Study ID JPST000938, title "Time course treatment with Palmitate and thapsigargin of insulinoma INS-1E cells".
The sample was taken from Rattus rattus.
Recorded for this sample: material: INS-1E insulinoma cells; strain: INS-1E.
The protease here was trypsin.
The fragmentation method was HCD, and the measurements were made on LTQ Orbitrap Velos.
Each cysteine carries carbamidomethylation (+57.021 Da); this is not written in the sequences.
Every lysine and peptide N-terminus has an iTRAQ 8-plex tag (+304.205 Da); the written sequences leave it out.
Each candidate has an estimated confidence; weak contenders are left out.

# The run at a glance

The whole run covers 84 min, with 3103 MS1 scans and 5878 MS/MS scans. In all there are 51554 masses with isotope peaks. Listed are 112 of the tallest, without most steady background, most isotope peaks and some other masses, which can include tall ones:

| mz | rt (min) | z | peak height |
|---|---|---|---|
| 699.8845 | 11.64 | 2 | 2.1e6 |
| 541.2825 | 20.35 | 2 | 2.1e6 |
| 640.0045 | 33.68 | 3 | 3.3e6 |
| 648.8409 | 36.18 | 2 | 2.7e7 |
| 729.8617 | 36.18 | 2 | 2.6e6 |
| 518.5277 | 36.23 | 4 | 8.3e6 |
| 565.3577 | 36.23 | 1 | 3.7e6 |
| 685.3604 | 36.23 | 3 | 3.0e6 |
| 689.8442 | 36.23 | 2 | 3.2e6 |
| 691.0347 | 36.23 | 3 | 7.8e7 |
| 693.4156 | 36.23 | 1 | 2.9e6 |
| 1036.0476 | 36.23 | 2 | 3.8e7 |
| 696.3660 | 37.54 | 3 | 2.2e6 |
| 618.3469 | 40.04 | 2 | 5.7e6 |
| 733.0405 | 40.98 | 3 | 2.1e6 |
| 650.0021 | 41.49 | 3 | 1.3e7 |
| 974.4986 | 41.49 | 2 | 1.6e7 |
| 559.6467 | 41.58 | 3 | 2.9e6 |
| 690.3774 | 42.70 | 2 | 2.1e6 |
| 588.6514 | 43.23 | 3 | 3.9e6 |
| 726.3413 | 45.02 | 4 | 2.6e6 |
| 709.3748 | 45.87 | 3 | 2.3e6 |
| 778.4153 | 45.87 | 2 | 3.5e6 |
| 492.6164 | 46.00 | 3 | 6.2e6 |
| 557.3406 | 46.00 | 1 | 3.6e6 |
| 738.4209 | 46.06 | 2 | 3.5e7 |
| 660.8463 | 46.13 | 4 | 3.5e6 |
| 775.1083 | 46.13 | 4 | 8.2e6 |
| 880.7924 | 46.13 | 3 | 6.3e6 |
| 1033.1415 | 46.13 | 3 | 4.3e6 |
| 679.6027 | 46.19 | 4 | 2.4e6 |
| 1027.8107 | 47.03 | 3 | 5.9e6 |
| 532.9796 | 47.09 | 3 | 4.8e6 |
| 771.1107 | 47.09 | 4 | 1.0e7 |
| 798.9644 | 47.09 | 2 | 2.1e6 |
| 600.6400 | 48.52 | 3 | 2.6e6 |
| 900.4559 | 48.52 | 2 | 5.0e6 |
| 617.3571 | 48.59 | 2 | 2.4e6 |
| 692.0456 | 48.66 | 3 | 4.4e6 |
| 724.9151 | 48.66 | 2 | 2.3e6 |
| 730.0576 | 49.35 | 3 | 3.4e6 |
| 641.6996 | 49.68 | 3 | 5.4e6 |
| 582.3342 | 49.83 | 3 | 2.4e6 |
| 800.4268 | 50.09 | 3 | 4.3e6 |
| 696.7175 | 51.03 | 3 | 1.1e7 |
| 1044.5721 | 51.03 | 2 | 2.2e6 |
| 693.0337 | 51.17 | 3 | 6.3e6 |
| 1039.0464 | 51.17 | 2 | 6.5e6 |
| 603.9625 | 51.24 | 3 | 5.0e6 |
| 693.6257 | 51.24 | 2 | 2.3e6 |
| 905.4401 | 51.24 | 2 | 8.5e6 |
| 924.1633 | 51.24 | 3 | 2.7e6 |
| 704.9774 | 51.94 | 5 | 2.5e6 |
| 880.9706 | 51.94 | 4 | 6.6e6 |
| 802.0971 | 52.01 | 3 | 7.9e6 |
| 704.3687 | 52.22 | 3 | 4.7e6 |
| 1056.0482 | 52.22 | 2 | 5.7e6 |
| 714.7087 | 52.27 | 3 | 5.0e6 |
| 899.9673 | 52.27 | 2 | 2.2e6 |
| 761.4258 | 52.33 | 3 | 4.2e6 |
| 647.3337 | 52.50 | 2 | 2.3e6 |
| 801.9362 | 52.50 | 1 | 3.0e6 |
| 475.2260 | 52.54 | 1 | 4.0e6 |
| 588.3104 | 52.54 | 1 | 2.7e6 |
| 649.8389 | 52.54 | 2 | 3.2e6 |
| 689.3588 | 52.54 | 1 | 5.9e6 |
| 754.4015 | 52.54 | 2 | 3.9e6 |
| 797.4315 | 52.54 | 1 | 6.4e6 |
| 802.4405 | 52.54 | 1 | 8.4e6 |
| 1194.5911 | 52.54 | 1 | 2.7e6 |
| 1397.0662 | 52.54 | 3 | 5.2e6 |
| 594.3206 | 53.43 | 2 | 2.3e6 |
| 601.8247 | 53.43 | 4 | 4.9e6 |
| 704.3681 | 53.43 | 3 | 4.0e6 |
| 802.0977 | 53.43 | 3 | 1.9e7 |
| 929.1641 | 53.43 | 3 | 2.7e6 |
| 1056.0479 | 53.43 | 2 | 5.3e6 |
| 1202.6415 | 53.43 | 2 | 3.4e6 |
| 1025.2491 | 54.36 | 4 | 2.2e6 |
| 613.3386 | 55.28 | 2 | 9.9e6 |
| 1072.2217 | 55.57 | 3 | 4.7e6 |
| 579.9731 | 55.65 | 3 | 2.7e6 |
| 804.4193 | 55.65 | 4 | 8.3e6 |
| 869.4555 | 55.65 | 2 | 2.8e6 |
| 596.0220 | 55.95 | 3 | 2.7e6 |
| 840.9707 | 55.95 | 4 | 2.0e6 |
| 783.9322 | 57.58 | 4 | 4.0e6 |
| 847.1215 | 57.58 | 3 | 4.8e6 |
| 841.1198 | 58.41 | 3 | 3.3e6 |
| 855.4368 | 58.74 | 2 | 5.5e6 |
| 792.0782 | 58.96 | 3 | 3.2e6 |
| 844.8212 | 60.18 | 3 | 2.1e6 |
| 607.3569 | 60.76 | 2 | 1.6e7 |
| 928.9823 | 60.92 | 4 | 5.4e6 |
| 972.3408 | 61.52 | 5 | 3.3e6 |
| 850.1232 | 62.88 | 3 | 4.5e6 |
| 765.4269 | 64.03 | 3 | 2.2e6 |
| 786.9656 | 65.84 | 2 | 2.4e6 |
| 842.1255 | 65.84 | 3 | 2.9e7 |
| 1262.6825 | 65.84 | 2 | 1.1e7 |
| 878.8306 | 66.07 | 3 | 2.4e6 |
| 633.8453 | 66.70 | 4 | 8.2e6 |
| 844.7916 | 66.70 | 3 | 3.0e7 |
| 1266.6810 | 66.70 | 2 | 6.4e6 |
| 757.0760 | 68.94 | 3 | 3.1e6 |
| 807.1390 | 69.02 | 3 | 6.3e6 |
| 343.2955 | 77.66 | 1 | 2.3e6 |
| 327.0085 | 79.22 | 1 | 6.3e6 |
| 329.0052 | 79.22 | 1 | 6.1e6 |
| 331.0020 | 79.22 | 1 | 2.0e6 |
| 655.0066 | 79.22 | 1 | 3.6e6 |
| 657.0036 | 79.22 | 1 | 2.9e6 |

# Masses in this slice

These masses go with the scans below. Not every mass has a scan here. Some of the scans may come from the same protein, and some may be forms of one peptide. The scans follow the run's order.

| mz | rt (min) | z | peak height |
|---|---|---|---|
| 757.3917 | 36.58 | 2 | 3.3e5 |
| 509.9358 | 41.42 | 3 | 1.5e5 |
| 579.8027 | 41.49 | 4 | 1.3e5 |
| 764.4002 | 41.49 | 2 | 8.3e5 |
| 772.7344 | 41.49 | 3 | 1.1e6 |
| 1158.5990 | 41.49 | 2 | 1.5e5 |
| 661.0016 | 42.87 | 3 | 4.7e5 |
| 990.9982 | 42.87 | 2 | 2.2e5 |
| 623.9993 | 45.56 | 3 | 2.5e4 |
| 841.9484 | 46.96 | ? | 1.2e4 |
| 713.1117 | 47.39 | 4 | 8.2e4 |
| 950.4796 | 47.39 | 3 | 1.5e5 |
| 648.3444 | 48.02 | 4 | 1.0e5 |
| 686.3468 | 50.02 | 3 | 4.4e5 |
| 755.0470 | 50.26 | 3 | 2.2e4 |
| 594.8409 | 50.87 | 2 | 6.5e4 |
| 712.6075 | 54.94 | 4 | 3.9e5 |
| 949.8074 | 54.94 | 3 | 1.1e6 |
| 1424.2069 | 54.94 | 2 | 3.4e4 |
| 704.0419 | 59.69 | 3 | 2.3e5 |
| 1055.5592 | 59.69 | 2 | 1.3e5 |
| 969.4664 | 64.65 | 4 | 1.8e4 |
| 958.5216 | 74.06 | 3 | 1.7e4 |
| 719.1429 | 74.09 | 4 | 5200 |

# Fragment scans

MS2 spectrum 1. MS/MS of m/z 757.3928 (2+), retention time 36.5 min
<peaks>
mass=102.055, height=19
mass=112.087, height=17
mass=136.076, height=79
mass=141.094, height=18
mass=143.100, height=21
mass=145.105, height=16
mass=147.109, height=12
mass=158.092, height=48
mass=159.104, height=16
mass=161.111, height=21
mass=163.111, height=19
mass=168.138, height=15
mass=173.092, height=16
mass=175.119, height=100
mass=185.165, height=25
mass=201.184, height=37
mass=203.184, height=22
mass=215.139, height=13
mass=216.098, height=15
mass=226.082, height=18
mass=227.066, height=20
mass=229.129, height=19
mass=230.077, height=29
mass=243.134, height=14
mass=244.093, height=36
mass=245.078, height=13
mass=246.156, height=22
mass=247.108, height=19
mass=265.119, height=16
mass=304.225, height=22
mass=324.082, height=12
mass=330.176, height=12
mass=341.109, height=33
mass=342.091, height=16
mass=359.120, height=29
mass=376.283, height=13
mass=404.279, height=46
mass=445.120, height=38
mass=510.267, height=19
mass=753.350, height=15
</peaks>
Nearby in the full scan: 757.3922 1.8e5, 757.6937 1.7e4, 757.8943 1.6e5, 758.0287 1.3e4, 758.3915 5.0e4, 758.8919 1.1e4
Top hit: VIEDNEYTAR, 0.99
Protein: Tyrosine-protein kinase Lyn (Lyn, Q07014, Rattus norvegicus)
Annotated peaks:
imm(E)	102.055
imm(R-NH3)	112.087
imm(Y)	136.076
y1-NH3	158.092
y1	175.119
y2-NH3	229.129
y2	246.156
y3-NH3	330.176
internal EDN-H2O	341.109
internal EDN	359.120
a1	376.283
b1	404.279
y4	510.267
y6	753.350

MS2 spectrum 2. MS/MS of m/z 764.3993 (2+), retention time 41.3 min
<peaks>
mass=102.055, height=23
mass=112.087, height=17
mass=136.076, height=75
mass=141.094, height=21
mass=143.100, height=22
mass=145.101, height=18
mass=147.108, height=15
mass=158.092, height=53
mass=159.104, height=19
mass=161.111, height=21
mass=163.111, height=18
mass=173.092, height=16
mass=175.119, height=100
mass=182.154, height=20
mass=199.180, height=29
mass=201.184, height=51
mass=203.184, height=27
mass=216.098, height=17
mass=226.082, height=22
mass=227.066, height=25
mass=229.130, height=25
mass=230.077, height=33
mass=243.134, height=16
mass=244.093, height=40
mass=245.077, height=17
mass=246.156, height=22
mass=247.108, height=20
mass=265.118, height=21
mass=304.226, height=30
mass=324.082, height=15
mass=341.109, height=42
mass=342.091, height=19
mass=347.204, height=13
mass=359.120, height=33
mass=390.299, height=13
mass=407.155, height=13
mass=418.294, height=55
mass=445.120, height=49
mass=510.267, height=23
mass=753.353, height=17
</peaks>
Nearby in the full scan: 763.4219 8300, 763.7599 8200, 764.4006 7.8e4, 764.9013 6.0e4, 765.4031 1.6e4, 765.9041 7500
Top hit: LIEDNEYTAR, 0.80 or IIEDNEYTAR, 0.15
The I/L forms fit the peaks equally well.
Protein: Proto-oncogene tyrosine-protein kinase Src (Src, Q9WUD9, Rattus norvegicus) (or a close relative)
Annotated peaks, taking the likeliest candidate:
imm(E)	102.055
imm(R-NH3)	112.087
imm(Y)	136.076
y1-NH3	158.092
y1	175.119
y2-NH3	229.130
y2	246.156
internal EDN-H2O	341.109
y3	347.204
internal EDN	359.120
a1	390.299
internal NEY	407.155
b1	418.294
y4	510.267
y6	753.353

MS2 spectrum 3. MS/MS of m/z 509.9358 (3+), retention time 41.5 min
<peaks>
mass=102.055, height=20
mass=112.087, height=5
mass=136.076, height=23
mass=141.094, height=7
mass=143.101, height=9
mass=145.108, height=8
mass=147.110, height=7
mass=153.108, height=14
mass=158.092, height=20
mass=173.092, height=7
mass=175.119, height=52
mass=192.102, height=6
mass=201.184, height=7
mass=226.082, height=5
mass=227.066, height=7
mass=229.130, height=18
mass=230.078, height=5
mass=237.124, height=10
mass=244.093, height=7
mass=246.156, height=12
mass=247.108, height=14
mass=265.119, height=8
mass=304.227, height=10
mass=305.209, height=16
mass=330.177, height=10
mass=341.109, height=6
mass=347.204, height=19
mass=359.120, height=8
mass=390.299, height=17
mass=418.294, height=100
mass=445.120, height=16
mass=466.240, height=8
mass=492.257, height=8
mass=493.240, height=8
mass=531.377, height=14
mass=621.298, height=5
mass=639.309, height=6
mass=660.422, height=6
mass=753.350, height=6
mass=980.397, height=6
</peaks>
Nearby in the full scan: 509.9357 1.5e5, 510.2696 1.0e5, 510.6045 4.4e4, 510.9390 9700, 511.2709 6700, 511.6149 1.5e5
Top hit: LIEDNEYTAR, 0.80 or IIEDNEYTAR, 0.15
The I/L forms fit the peaks equally well.
Protein: Proto-oncogene tyrosine-protein kinase Src (Src, Q9WUD9, Rattus norvegicus) (or a close relative)
Annotated peaks, taking the likeliest candidate:
imm(E)	102.055
imm(R-NH3)	112.087
imm(Y)	136.076
y1-NH3	158.092
internal TA	173.092
y1	175.119
internal NE-H2O	226.082
y2-NH3	229.130
internal DN	230.078
internal YT-CO	237.124
internal NE	244.093
y2	246.156
internal YT-H2O	247.108
internal YT	265.119
whole tag	305.209
y3-NH3	330.177
internal EDN-H2O	341.109
y3	347.204
internal EDN	359.120
a1	390.299
b1	418.294
y4-H2O	492.257
y4-NH3	493.240
b2	531.377
y5-H2O	621.298
y5	639.309
b3	660.422
y6	753.350
y8-NH3	980.397

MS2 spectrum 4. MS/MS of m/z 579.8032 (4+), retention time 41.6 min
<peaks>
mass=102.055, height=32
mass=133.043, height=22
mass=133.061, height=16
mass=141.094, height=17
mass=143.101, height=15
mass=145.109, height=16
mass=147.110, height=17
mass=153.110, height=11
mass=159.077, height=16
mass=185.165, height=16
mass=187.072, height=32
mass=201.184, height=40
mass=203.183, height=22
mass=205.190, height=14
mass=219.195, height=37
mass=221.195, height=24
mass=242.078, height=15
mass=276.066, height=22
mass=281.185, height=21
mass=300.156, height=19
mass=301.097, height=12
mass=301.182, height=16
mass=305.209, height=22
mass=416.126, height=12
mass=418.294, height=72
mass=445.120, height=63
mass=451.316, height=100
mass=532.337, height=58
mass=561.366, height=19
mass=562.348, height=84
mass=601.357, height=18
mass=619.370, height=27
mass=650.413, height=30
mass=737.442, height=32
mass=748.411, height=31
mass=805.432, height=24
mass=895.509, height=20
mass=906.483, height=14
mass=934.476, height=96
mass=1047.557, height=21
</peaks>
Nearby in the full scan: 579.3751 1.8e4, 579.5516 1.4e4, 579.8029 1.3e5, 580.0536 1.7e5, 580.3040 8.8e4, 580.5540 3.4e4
Top hit: LNSEGELVDCGTSAQK, 0.99
Protein: Sepiapterin reductase (Spr, P18297, Rattus norvegicus)
Annotated peaks:
imm(E)	102.055
imm(C(cam))	133.043
internal GT	159.077
internal EG	187.072
internal DC	276.066
internal GEL	300.156
whole tag	305.209
b1	418.294
y1	451.316
b2	532.337
y2-H2O	561.366
y2-NH3	562.348
b3-H2O	601.357
b3	619.370
y3	650.413
y4	737.442
b4	748.411
b5	805.432
y6	895.509
a6	906.483
b6	934.476
b7	1047.557

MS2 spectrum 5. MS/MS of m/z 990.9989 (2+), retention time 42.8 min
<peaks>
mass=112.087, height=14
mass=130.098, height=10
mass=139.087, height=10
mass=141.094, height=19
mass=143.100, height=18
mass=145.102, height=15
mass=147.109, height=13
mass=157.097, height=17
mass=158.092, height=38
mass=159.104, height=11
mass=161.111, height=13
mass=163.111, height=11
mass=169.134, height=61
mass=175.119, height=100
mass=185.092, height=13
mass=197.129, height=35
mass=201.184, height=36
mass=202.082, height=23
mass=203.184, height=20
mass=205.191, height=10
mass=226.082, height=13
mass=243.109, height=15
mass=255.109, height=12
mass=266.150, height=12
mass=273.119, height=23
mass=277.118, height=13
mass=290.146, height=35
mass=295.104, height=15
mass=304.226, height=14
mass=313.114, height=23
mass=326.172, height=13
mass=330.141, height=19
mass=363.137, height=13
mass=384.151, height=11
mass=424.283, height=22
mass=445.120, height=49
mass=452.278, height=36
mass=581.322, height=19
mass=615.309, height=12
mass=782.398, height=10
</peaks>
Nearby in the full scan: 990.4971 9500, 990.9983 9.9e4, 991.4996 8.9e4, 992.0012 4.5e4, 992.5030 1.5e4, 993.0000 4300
Top hit: FESNQLAANSPVEDR, 0.90
Protein: [Pyruvate dehydrogenase [acetyl-transferring]]-phosphatase 2, mitochondrial (Pdp2, O88484, Rattus norvegicus)
Annotated peaks:
imm(R-NH3)	112.087
y1-NH3	158.092
y1	175.119
y2-NH3	273.119
y2	290.146
internal PVE	326.172
internal SNQ	330.141
a1	424.283
b1	452.278
b2	581.322
y5	615.309
b4	782.398

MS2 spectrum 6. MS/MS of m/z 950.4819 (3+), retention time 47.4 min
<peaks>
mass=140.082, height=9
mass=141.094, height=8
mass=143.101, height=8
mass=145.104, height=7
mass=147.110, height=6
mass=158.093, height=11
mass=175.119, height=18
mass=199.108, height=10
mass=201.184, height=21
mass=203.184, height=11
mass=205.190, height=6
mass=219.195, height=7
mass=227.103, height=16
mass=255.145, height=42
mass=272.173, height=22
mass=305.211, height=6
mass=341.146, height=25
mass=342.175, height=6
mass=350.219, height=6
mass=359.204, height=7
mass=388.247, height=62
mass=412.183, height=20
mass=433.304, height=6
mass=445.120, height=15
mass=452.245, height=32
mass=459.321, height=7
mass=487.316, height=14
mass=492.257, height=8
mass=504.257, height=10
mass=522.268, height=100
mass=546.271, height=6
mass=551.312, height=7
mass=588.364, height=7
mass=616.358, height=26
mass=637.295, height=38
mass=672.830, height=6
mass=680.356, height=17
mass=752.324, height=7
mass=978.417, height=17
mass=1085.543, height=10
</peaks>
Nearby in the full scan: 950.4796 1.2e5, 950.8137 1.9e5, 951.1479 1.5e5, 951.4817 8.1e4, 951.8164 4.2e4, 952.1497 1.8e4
Top hit: M(ox)VEPENAVTITPLRPEDDYSPR, 0.99
Protein: Scribble planar cell polarity protein (Scrib, A0ABK0LKA1, Rattus norvegicus)
Annotated peaks:
y1-NH3	158.093
y1	175.119
internal TP	199.108
internal EP	227.103
y2-NH3	255.145
y2	272.173
whole tag	305.211
internal PEN	341.146
y3-NH3	342.175
y3	359.204
internal PENA	412.183
b1	452.245
b2-CH4SO	487.316
y4-H2O	504.257
y4	522.268
b2	551.312
b3-CH4SO	616.358
y5	637.295
y11++	672.830
b3	680.356
y6	752.324
y8	978.417
y19++	1085.543

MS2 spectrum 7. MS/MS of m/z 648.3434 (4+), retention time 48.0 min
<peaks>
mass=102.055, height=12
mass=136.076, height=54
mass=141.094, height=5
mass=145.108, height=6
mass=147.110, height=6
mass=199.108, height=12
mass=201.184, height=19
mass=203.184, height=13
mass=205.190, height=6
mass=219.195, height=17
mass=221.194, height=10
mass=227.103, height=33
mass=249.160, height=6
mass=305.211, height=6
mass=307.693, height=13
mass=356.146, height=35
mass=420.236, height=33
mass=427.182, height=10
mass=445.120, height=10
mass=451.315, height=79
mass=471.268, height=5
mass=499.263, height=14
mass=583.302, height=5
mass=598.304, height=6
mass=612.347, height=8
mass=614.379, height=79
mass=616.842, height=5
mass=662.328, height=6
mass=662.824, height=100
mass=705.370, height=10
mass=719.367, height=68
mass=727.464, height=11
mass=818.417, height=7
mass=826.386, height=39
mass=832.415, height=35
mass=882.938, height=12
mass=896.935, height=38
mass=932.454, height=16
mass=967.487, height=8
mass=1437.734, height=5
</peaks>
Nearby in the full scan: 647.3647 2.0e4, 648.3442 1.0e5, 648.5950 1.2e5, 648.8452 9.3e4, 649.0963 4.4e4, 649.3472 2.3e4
Top hit: DYQDVRNEIPEEALYK, 0.99
Protein: Plasma membrane calcium-transporting ATPase 1 (Atp2b1, P11505, Rattus norvegicus)
Annotated peaks:
imm(E)	102.055
imm(Y)	136.076
internal PE-CO	199.108
internal PE	227.103
whole tag	305.211
y2++	307.693
internal PEE	356.146
b1	420.236
internal PEEA	427.182
y1	451.315
internal QDVR	499.263
b2	583.302
b7++	598.304
y2	614.379
b8++	662.824
b9++	719.367
y3	727.464
b4	826.386
b11++	832.415
b12++	896.935
b13++	932.454
b9	1437.734

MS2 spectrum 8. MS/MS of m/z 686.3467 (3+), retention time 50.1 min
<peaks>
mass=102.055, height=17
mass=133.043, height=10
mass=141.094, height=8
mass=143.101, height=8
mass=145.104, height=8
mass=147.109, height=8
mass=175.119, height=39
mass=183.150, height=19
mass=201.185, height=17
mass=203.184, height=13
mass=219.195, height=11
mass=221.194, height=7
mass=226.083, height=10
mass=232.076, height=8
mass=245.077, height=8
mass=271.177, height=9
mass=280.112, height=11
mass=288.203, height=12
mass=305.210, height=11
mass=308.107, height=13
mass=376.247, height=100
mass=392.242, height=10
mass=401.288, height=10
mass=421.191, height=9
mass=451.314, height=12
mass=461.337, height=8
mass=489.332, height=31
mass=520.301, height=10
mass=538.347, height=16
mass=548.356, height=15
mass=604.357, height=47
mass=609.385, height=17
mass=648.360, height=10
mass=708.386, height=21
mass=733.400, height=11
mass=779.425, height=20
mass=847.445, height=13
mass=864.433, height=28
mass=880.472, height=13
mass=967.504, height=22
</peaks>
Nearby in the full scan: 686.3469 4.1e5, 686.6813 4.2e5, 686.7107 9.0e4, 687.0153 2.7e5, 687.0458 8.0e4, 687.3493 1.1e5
Top hit: AIDENNESTACFLIR, 0.99
Protein: Rabankyrin-5 (Ankfy1, D4A1J6, Rattus norvegicus)
Annotated peaks:
imm(E)	102.055
imm(C(cam))	133.043
y1	175.119
internal AC	232.076
internal DE	245.077
y2-NH3	271.177
internal CF-CO	280.112
y2	288.203
whole tag	305.210
internal CF	308.107
b1	376.247
y3	401.288
internal CFL	421.191
a2	461.337
b2	489.332
y4	548.356
b3	604.357
y5	708.386
b4	733.400
y6	779.425
b5	847.445
y7	880.472
y8	967.504

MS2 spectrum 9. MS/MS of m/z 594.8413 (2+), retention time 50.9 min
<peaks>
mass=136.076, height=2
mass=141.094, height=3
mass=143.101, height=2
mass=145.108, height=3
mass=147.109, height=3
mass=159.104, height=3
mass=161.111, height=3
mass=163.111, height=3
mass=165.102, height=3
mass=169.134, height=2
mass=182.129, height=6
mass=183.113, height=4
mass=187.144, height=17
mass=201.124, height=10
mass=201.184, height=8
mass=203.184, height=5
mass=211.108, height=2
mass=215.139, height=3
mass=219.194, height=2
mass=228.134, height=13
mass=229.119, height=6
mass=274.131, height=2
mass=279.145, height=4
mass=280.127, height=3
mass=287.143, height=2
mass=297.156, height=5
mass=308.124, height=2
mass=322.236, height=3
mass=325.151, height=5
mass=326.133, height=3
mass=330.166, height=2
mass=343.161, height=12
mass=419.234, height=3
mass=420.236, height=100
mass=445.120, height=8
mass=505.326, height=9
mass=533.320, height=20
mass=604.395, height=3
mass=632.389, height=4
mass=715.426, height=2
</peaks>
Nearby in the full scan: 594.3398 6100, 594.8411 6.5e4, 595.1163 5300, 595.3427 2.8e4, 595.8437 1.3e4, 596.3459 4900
Top hit: unassigned

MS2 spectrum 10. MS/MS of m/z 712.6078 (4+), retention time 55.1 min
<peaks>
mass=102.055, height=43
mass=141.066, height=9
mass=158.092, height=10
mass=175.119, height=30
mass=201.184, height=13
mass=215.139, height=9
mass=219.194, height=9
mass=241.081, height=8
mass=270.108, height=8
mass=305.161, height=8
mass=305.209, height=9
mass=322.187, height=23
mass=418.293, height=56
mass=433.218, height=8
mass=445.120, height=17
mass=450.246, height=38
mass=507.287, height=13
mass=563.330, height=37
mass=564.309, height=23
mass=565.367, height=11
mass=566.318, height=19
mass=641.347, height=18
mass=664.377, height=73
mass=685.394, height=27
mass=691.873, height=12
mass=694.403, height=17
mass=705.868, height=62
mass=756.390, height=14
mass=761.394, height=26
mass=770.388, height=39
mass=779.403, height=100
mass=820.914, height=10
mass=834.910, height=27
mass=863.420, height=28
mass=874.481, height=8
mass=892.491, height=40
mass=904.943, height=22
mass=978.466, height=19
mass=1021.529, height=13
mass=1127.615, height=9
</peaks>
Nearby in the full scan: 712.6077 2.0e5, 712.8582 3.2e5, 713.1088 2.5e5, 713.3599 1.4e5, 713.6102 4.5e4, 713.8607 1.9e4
Top hit: LFEYRNPGEEEGTEIDTLQFR, 0.99
Protein: DNA-directed RNA polymerases I and III subunit RPAC1 (Polr1c, A6JIS7, Rattus norvegicus)
Annotated peaks:
imm(E)	102.055
y1-NH3	158.092
y1	175.119
internal TL	215.139
y2-NH3	305.161
whole tag	305.209
y2	322.187
b1	418.293
y3-NH3	433.218
y3	450.246
b5++	507.287
y4	563.330
b6++	564.309
b2	565.367
b8++	641.347
y5	664.377
b3	694.403
b9++	705.868
y6-H2O	761.394
b10++	770.388
y6	779.403
b11++	834.910
b12++	863.420
y7-H2O	874.481
y7	892.491
b13-H2O++	904.943
b14++	978.466
y8	1021.529
b6	1127.615

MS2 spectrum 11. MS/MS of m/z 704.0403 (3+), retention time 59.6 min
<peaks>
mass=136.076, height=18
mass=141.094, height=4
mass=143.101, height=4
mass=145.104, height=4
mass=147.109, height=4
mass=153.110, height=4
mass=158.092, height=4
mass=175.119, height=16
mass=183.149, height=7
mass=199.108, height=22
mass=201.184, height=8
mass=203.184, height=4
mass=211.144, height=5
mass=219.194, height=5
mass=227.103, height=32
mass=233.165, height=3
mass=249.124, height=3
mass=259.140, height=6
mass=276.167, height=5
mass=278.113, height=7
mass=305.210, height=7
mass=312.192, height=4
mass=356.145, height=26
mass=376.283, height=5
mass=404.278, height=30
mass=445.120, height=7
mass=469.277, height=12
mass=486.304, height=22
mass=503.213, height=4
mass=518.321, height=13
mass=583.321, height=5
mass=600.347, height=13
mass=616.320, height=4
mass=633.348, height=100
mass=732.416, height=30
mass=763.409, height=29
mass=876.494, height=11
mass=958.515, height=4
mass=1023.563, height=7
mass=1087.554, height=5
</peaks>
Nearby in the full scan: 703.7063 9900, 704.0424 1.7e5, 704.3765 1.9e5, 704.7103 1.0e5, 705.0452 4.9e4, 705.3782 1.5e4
Top hit: VNDVPEEFLYNPLTR, 0.99
Protein: SEC24 homolog B, COPII coat complex component (Sec24b, A0ABK0LR69, Rattus norvegicus)
Annotated peaks:
imm(Y)	136.076
y1-NH3	158.092
y1	175.119
internal PL-CO	183.149
internal PE-CO	199.108
internal PL	211.144
internal PE	227.103
y2-NH3	259.140
y2	276.167
internal YN	278.113
whole tag	305.210
internal PLT	312.192
internal PEE	356.145
a1	376.283
b1	404.278
y4-NH3	469.277
y4	486.304
internal PEEF	503.213
b2	518.321
y5-NH3	583.321
y5	600.347
b3-NH3	616.320
b3	633.348
b4	732.416
y6	763.409
y7	876.494
b6	958.515
y8	1023.563
b7	1087.554

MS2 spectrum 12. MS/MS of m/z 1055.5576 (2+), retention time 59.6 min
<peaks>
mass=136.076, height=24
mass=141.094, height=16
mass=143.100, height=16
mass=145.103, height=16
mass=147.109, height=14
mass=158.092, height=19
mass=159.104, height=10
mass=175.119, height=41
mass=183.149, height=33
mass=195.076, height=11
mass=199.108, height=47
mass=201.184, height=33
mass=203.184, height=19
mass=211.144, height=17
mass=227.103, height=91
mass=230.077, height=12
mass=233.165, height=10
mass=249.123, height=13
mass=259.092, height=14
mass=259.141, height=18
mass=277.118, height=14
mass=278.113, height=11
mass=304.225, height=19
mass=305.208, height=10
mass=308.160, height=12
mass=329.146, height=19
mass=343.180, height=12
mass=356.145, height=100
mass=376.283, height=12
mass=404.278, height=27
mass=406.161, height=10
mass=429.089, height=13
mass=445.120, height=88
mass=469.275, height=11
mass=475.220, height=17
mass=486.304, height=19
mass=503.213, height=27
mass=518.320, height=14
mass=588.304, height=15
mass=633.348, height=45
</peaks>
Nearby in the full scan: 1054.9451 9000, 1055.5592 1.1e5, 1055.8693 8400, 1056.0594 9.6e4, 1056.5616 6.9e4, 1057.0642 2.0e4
The same neutral mass as scan 11, at another charge and at about the same time. Recurring here: scan 11's b1, b2, b3, y1 and y4.
Top hit: VNDVPEEFLYNPLTR, 0.90
Protein: SEC24 homolog B, COPII coat complex component (Sec24b, A0ABK0LR69, Rattus norvegicus)
Annotated peaks:
imm(Y)	136.076
y1-NH3	158.092
y1	175.119
y2-NH3	259.141
whole tag	305.208
internal NDV	329.146
internal PEE	356.145
a1	376.283
b1	404.278
internal EEF	406.161
y4-NH3	469.275
y4	486.304
internal PEEF	503.213
b2	518.320
b3	633.348

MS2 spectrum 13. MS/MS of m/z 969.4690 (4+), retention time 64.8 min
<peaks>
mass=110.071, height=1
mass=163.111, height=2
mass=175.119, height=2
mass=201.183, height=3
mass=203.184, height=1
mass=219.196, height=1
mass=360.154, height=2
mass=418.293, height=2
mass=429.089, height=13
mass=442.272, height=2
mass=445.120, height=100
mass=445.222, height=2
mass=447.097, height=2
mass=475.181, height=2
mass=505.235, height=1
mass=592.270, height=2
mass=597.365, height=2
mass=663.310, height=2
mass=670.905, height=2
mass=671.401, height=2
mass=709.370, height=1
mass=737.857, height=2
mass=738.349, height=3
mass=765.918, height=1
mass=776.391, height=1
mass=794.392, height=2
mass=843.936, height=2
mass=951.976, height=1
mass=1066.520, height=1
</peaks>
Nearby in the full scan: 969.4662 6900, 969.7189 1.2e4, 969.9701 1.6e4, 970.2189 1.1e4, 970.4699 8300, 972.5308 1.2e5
Top hit: HVTYLGCHSDLVTDLDFSPFDDFLLASGSADR, 0.90
Protein: Coronin-7 (Coro7, O35828, Rattus norvegicus)
Annotated peaks:
imm(H)	110.071
y1	175.119
b1	442.272
y5	505.235
y6	592.270
y7	663.310
b10++	737.857
b10++ M+1	738.349
y8	776.391
b11++	794.392
b12++	843.936
b14++	951.976

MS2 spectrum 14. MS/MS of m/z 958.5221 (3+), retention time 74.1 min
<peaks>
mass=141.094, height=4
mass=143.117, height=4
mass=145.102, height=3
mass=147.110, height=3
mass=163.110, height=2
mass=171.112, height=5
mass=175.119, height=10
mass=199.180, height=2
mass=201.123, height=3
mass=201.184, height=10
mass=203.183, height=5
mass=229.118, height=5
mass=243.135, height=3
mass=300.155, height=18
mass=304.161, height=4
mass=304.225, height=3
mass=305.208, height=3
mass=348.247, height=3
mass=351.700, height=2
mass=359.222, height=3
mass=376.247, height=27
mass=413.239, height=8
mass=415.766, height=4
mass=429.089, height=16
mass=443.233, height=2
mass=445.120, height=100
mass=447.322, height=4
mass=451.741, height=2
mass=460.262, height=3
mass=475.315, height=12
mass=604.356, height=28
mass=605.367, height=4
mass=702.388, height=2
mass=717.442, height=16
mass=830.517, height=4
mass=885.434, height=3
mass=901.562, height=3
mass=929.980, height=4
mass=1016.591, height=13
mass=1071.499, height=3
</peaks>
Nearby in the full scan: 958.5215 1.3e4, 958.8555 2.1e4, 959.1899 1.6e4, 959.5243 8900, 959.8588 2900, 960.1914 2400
Top hit: AVEILADIIQNSTLGEAEIERER, 0.99
Protein: Mitochondrial-processing peptidase subunit beta (Pmpcb, Q03346, Rattus norvegicus)
Annotated peaks:
internal LG-CO	143.117
internal LG	171.112
y1	175.119
internal VE-CO	201.123
internal VE	229.118
internal EI	243.135
internal LAD	300.155
y2	304.161
whole tag	305.208
a1	348.247
y5++	351.700
b1	376.247
internal ILAD	413.239
y3-NH3	443.233
a2	447.322
y7++	451.741
y3	460.262
b2	475.315
b3	604.356
b3 M+1	605.367
y5	702.388
b4	717.442
b5	830.517
y7-NH3	885.434
b6	901.562
b7	1016.591
y9-NH3	1071.499

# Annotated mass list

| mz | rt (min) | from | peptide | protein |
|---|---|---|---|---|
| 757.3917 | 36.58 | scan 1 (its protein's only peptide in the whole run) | VIEDNEYTAR | Lyn (rests on one peptide) |
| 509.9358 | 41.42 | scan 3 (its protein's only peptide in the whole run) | LIEDNEYTAR (I or L uncertain) | Src (or a close relative) (rests on one peptide) |
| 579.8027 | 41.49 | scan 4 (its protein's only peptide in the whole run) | LNSEGELVDCGTSAQK | Spr (rests on one peptide) |
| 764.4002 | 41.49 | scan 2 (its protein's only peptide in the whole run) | LIEDNEYTAR (I or L uncertain) | Src (or a close relative) (rests on one peptide) |
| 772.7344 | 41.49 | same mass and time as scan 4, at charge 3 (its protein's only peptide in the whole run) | LNSEGELVDCGTSAQK | Spr (rests on one peptide) |
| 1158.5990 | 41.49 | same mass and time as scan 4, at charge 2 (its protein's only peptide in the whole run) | LNSEGELVDCGTSAQK | Spr (rests on one peptide) |
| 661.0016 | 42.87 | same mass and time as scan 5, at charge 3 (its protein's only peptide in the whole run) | FESNQLAANSPVEDR | Pdp2 (rests on one peptide) |
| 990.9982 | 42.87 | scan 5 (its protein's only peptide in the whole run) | FESNQLAANSPVEDR | Pdp2 (rests on one peptide) |
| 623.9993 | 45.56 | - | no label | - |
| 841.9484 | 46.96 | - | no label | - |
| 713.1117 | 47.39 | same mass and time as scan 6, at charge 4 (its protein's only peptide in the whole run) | M(ox)VEPENAVTITPLRPEDDYSPR | Scrib (rests on one peptide) |
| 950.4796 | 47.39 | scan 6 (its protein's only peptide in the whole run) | M(ox)VEPENAVTITPLRPEDDYSPR | Scrib (rests on one peptide) |
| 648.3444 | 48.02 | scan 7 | DYQDVRNEIPEEALYK | Atp2b1 |
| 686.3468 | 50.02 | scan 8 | AIDENNESTACFLIR | Ankfy1 |
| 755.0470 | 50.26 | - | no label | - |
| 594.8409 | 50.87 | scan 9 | no label | - |
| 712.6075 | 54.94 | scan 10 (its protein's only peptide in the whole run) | LFEYRNPGEEEGTEIDTLQFR | Polr1c (rests on one peptide) |
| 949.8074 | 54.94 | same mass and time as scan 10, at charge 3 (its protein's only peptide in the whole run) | LFEYRNPGEEEGTEIDTLQFR | Polr1c (rests on one peptide) |
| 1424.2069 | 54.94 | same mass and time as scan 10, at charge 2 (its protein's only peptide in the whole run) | LFEYRNPGEEEGTEIDTLQFR | Polr1c (rests on one peptide) |
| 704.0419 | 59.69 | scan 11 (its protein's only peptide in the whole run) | VNDVPEEFLYNPLTR | Sec24b (rests on one peptide) |
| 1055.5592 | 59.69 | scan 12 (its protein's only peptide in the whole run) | VNDVPEEFLYNPLTR | Sec24b (rests on one peptide) |
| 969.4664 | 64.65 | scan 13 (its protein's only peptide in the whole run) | HVTYLGCHSDLVTDLDFSPFDDFLLASGSADR | Coro7 (rests on one peptide) |
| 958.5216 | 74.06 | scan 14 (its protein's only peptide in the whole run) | AVEILADIIQNSTLGEAEIERER | Pmpcb (rests on one peptide) |
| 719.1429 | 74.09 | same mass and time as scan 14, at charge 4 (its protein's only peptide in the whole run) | AVEILADIIQNSTLGEAEIERER | Pmpcb (rests on one peptide) |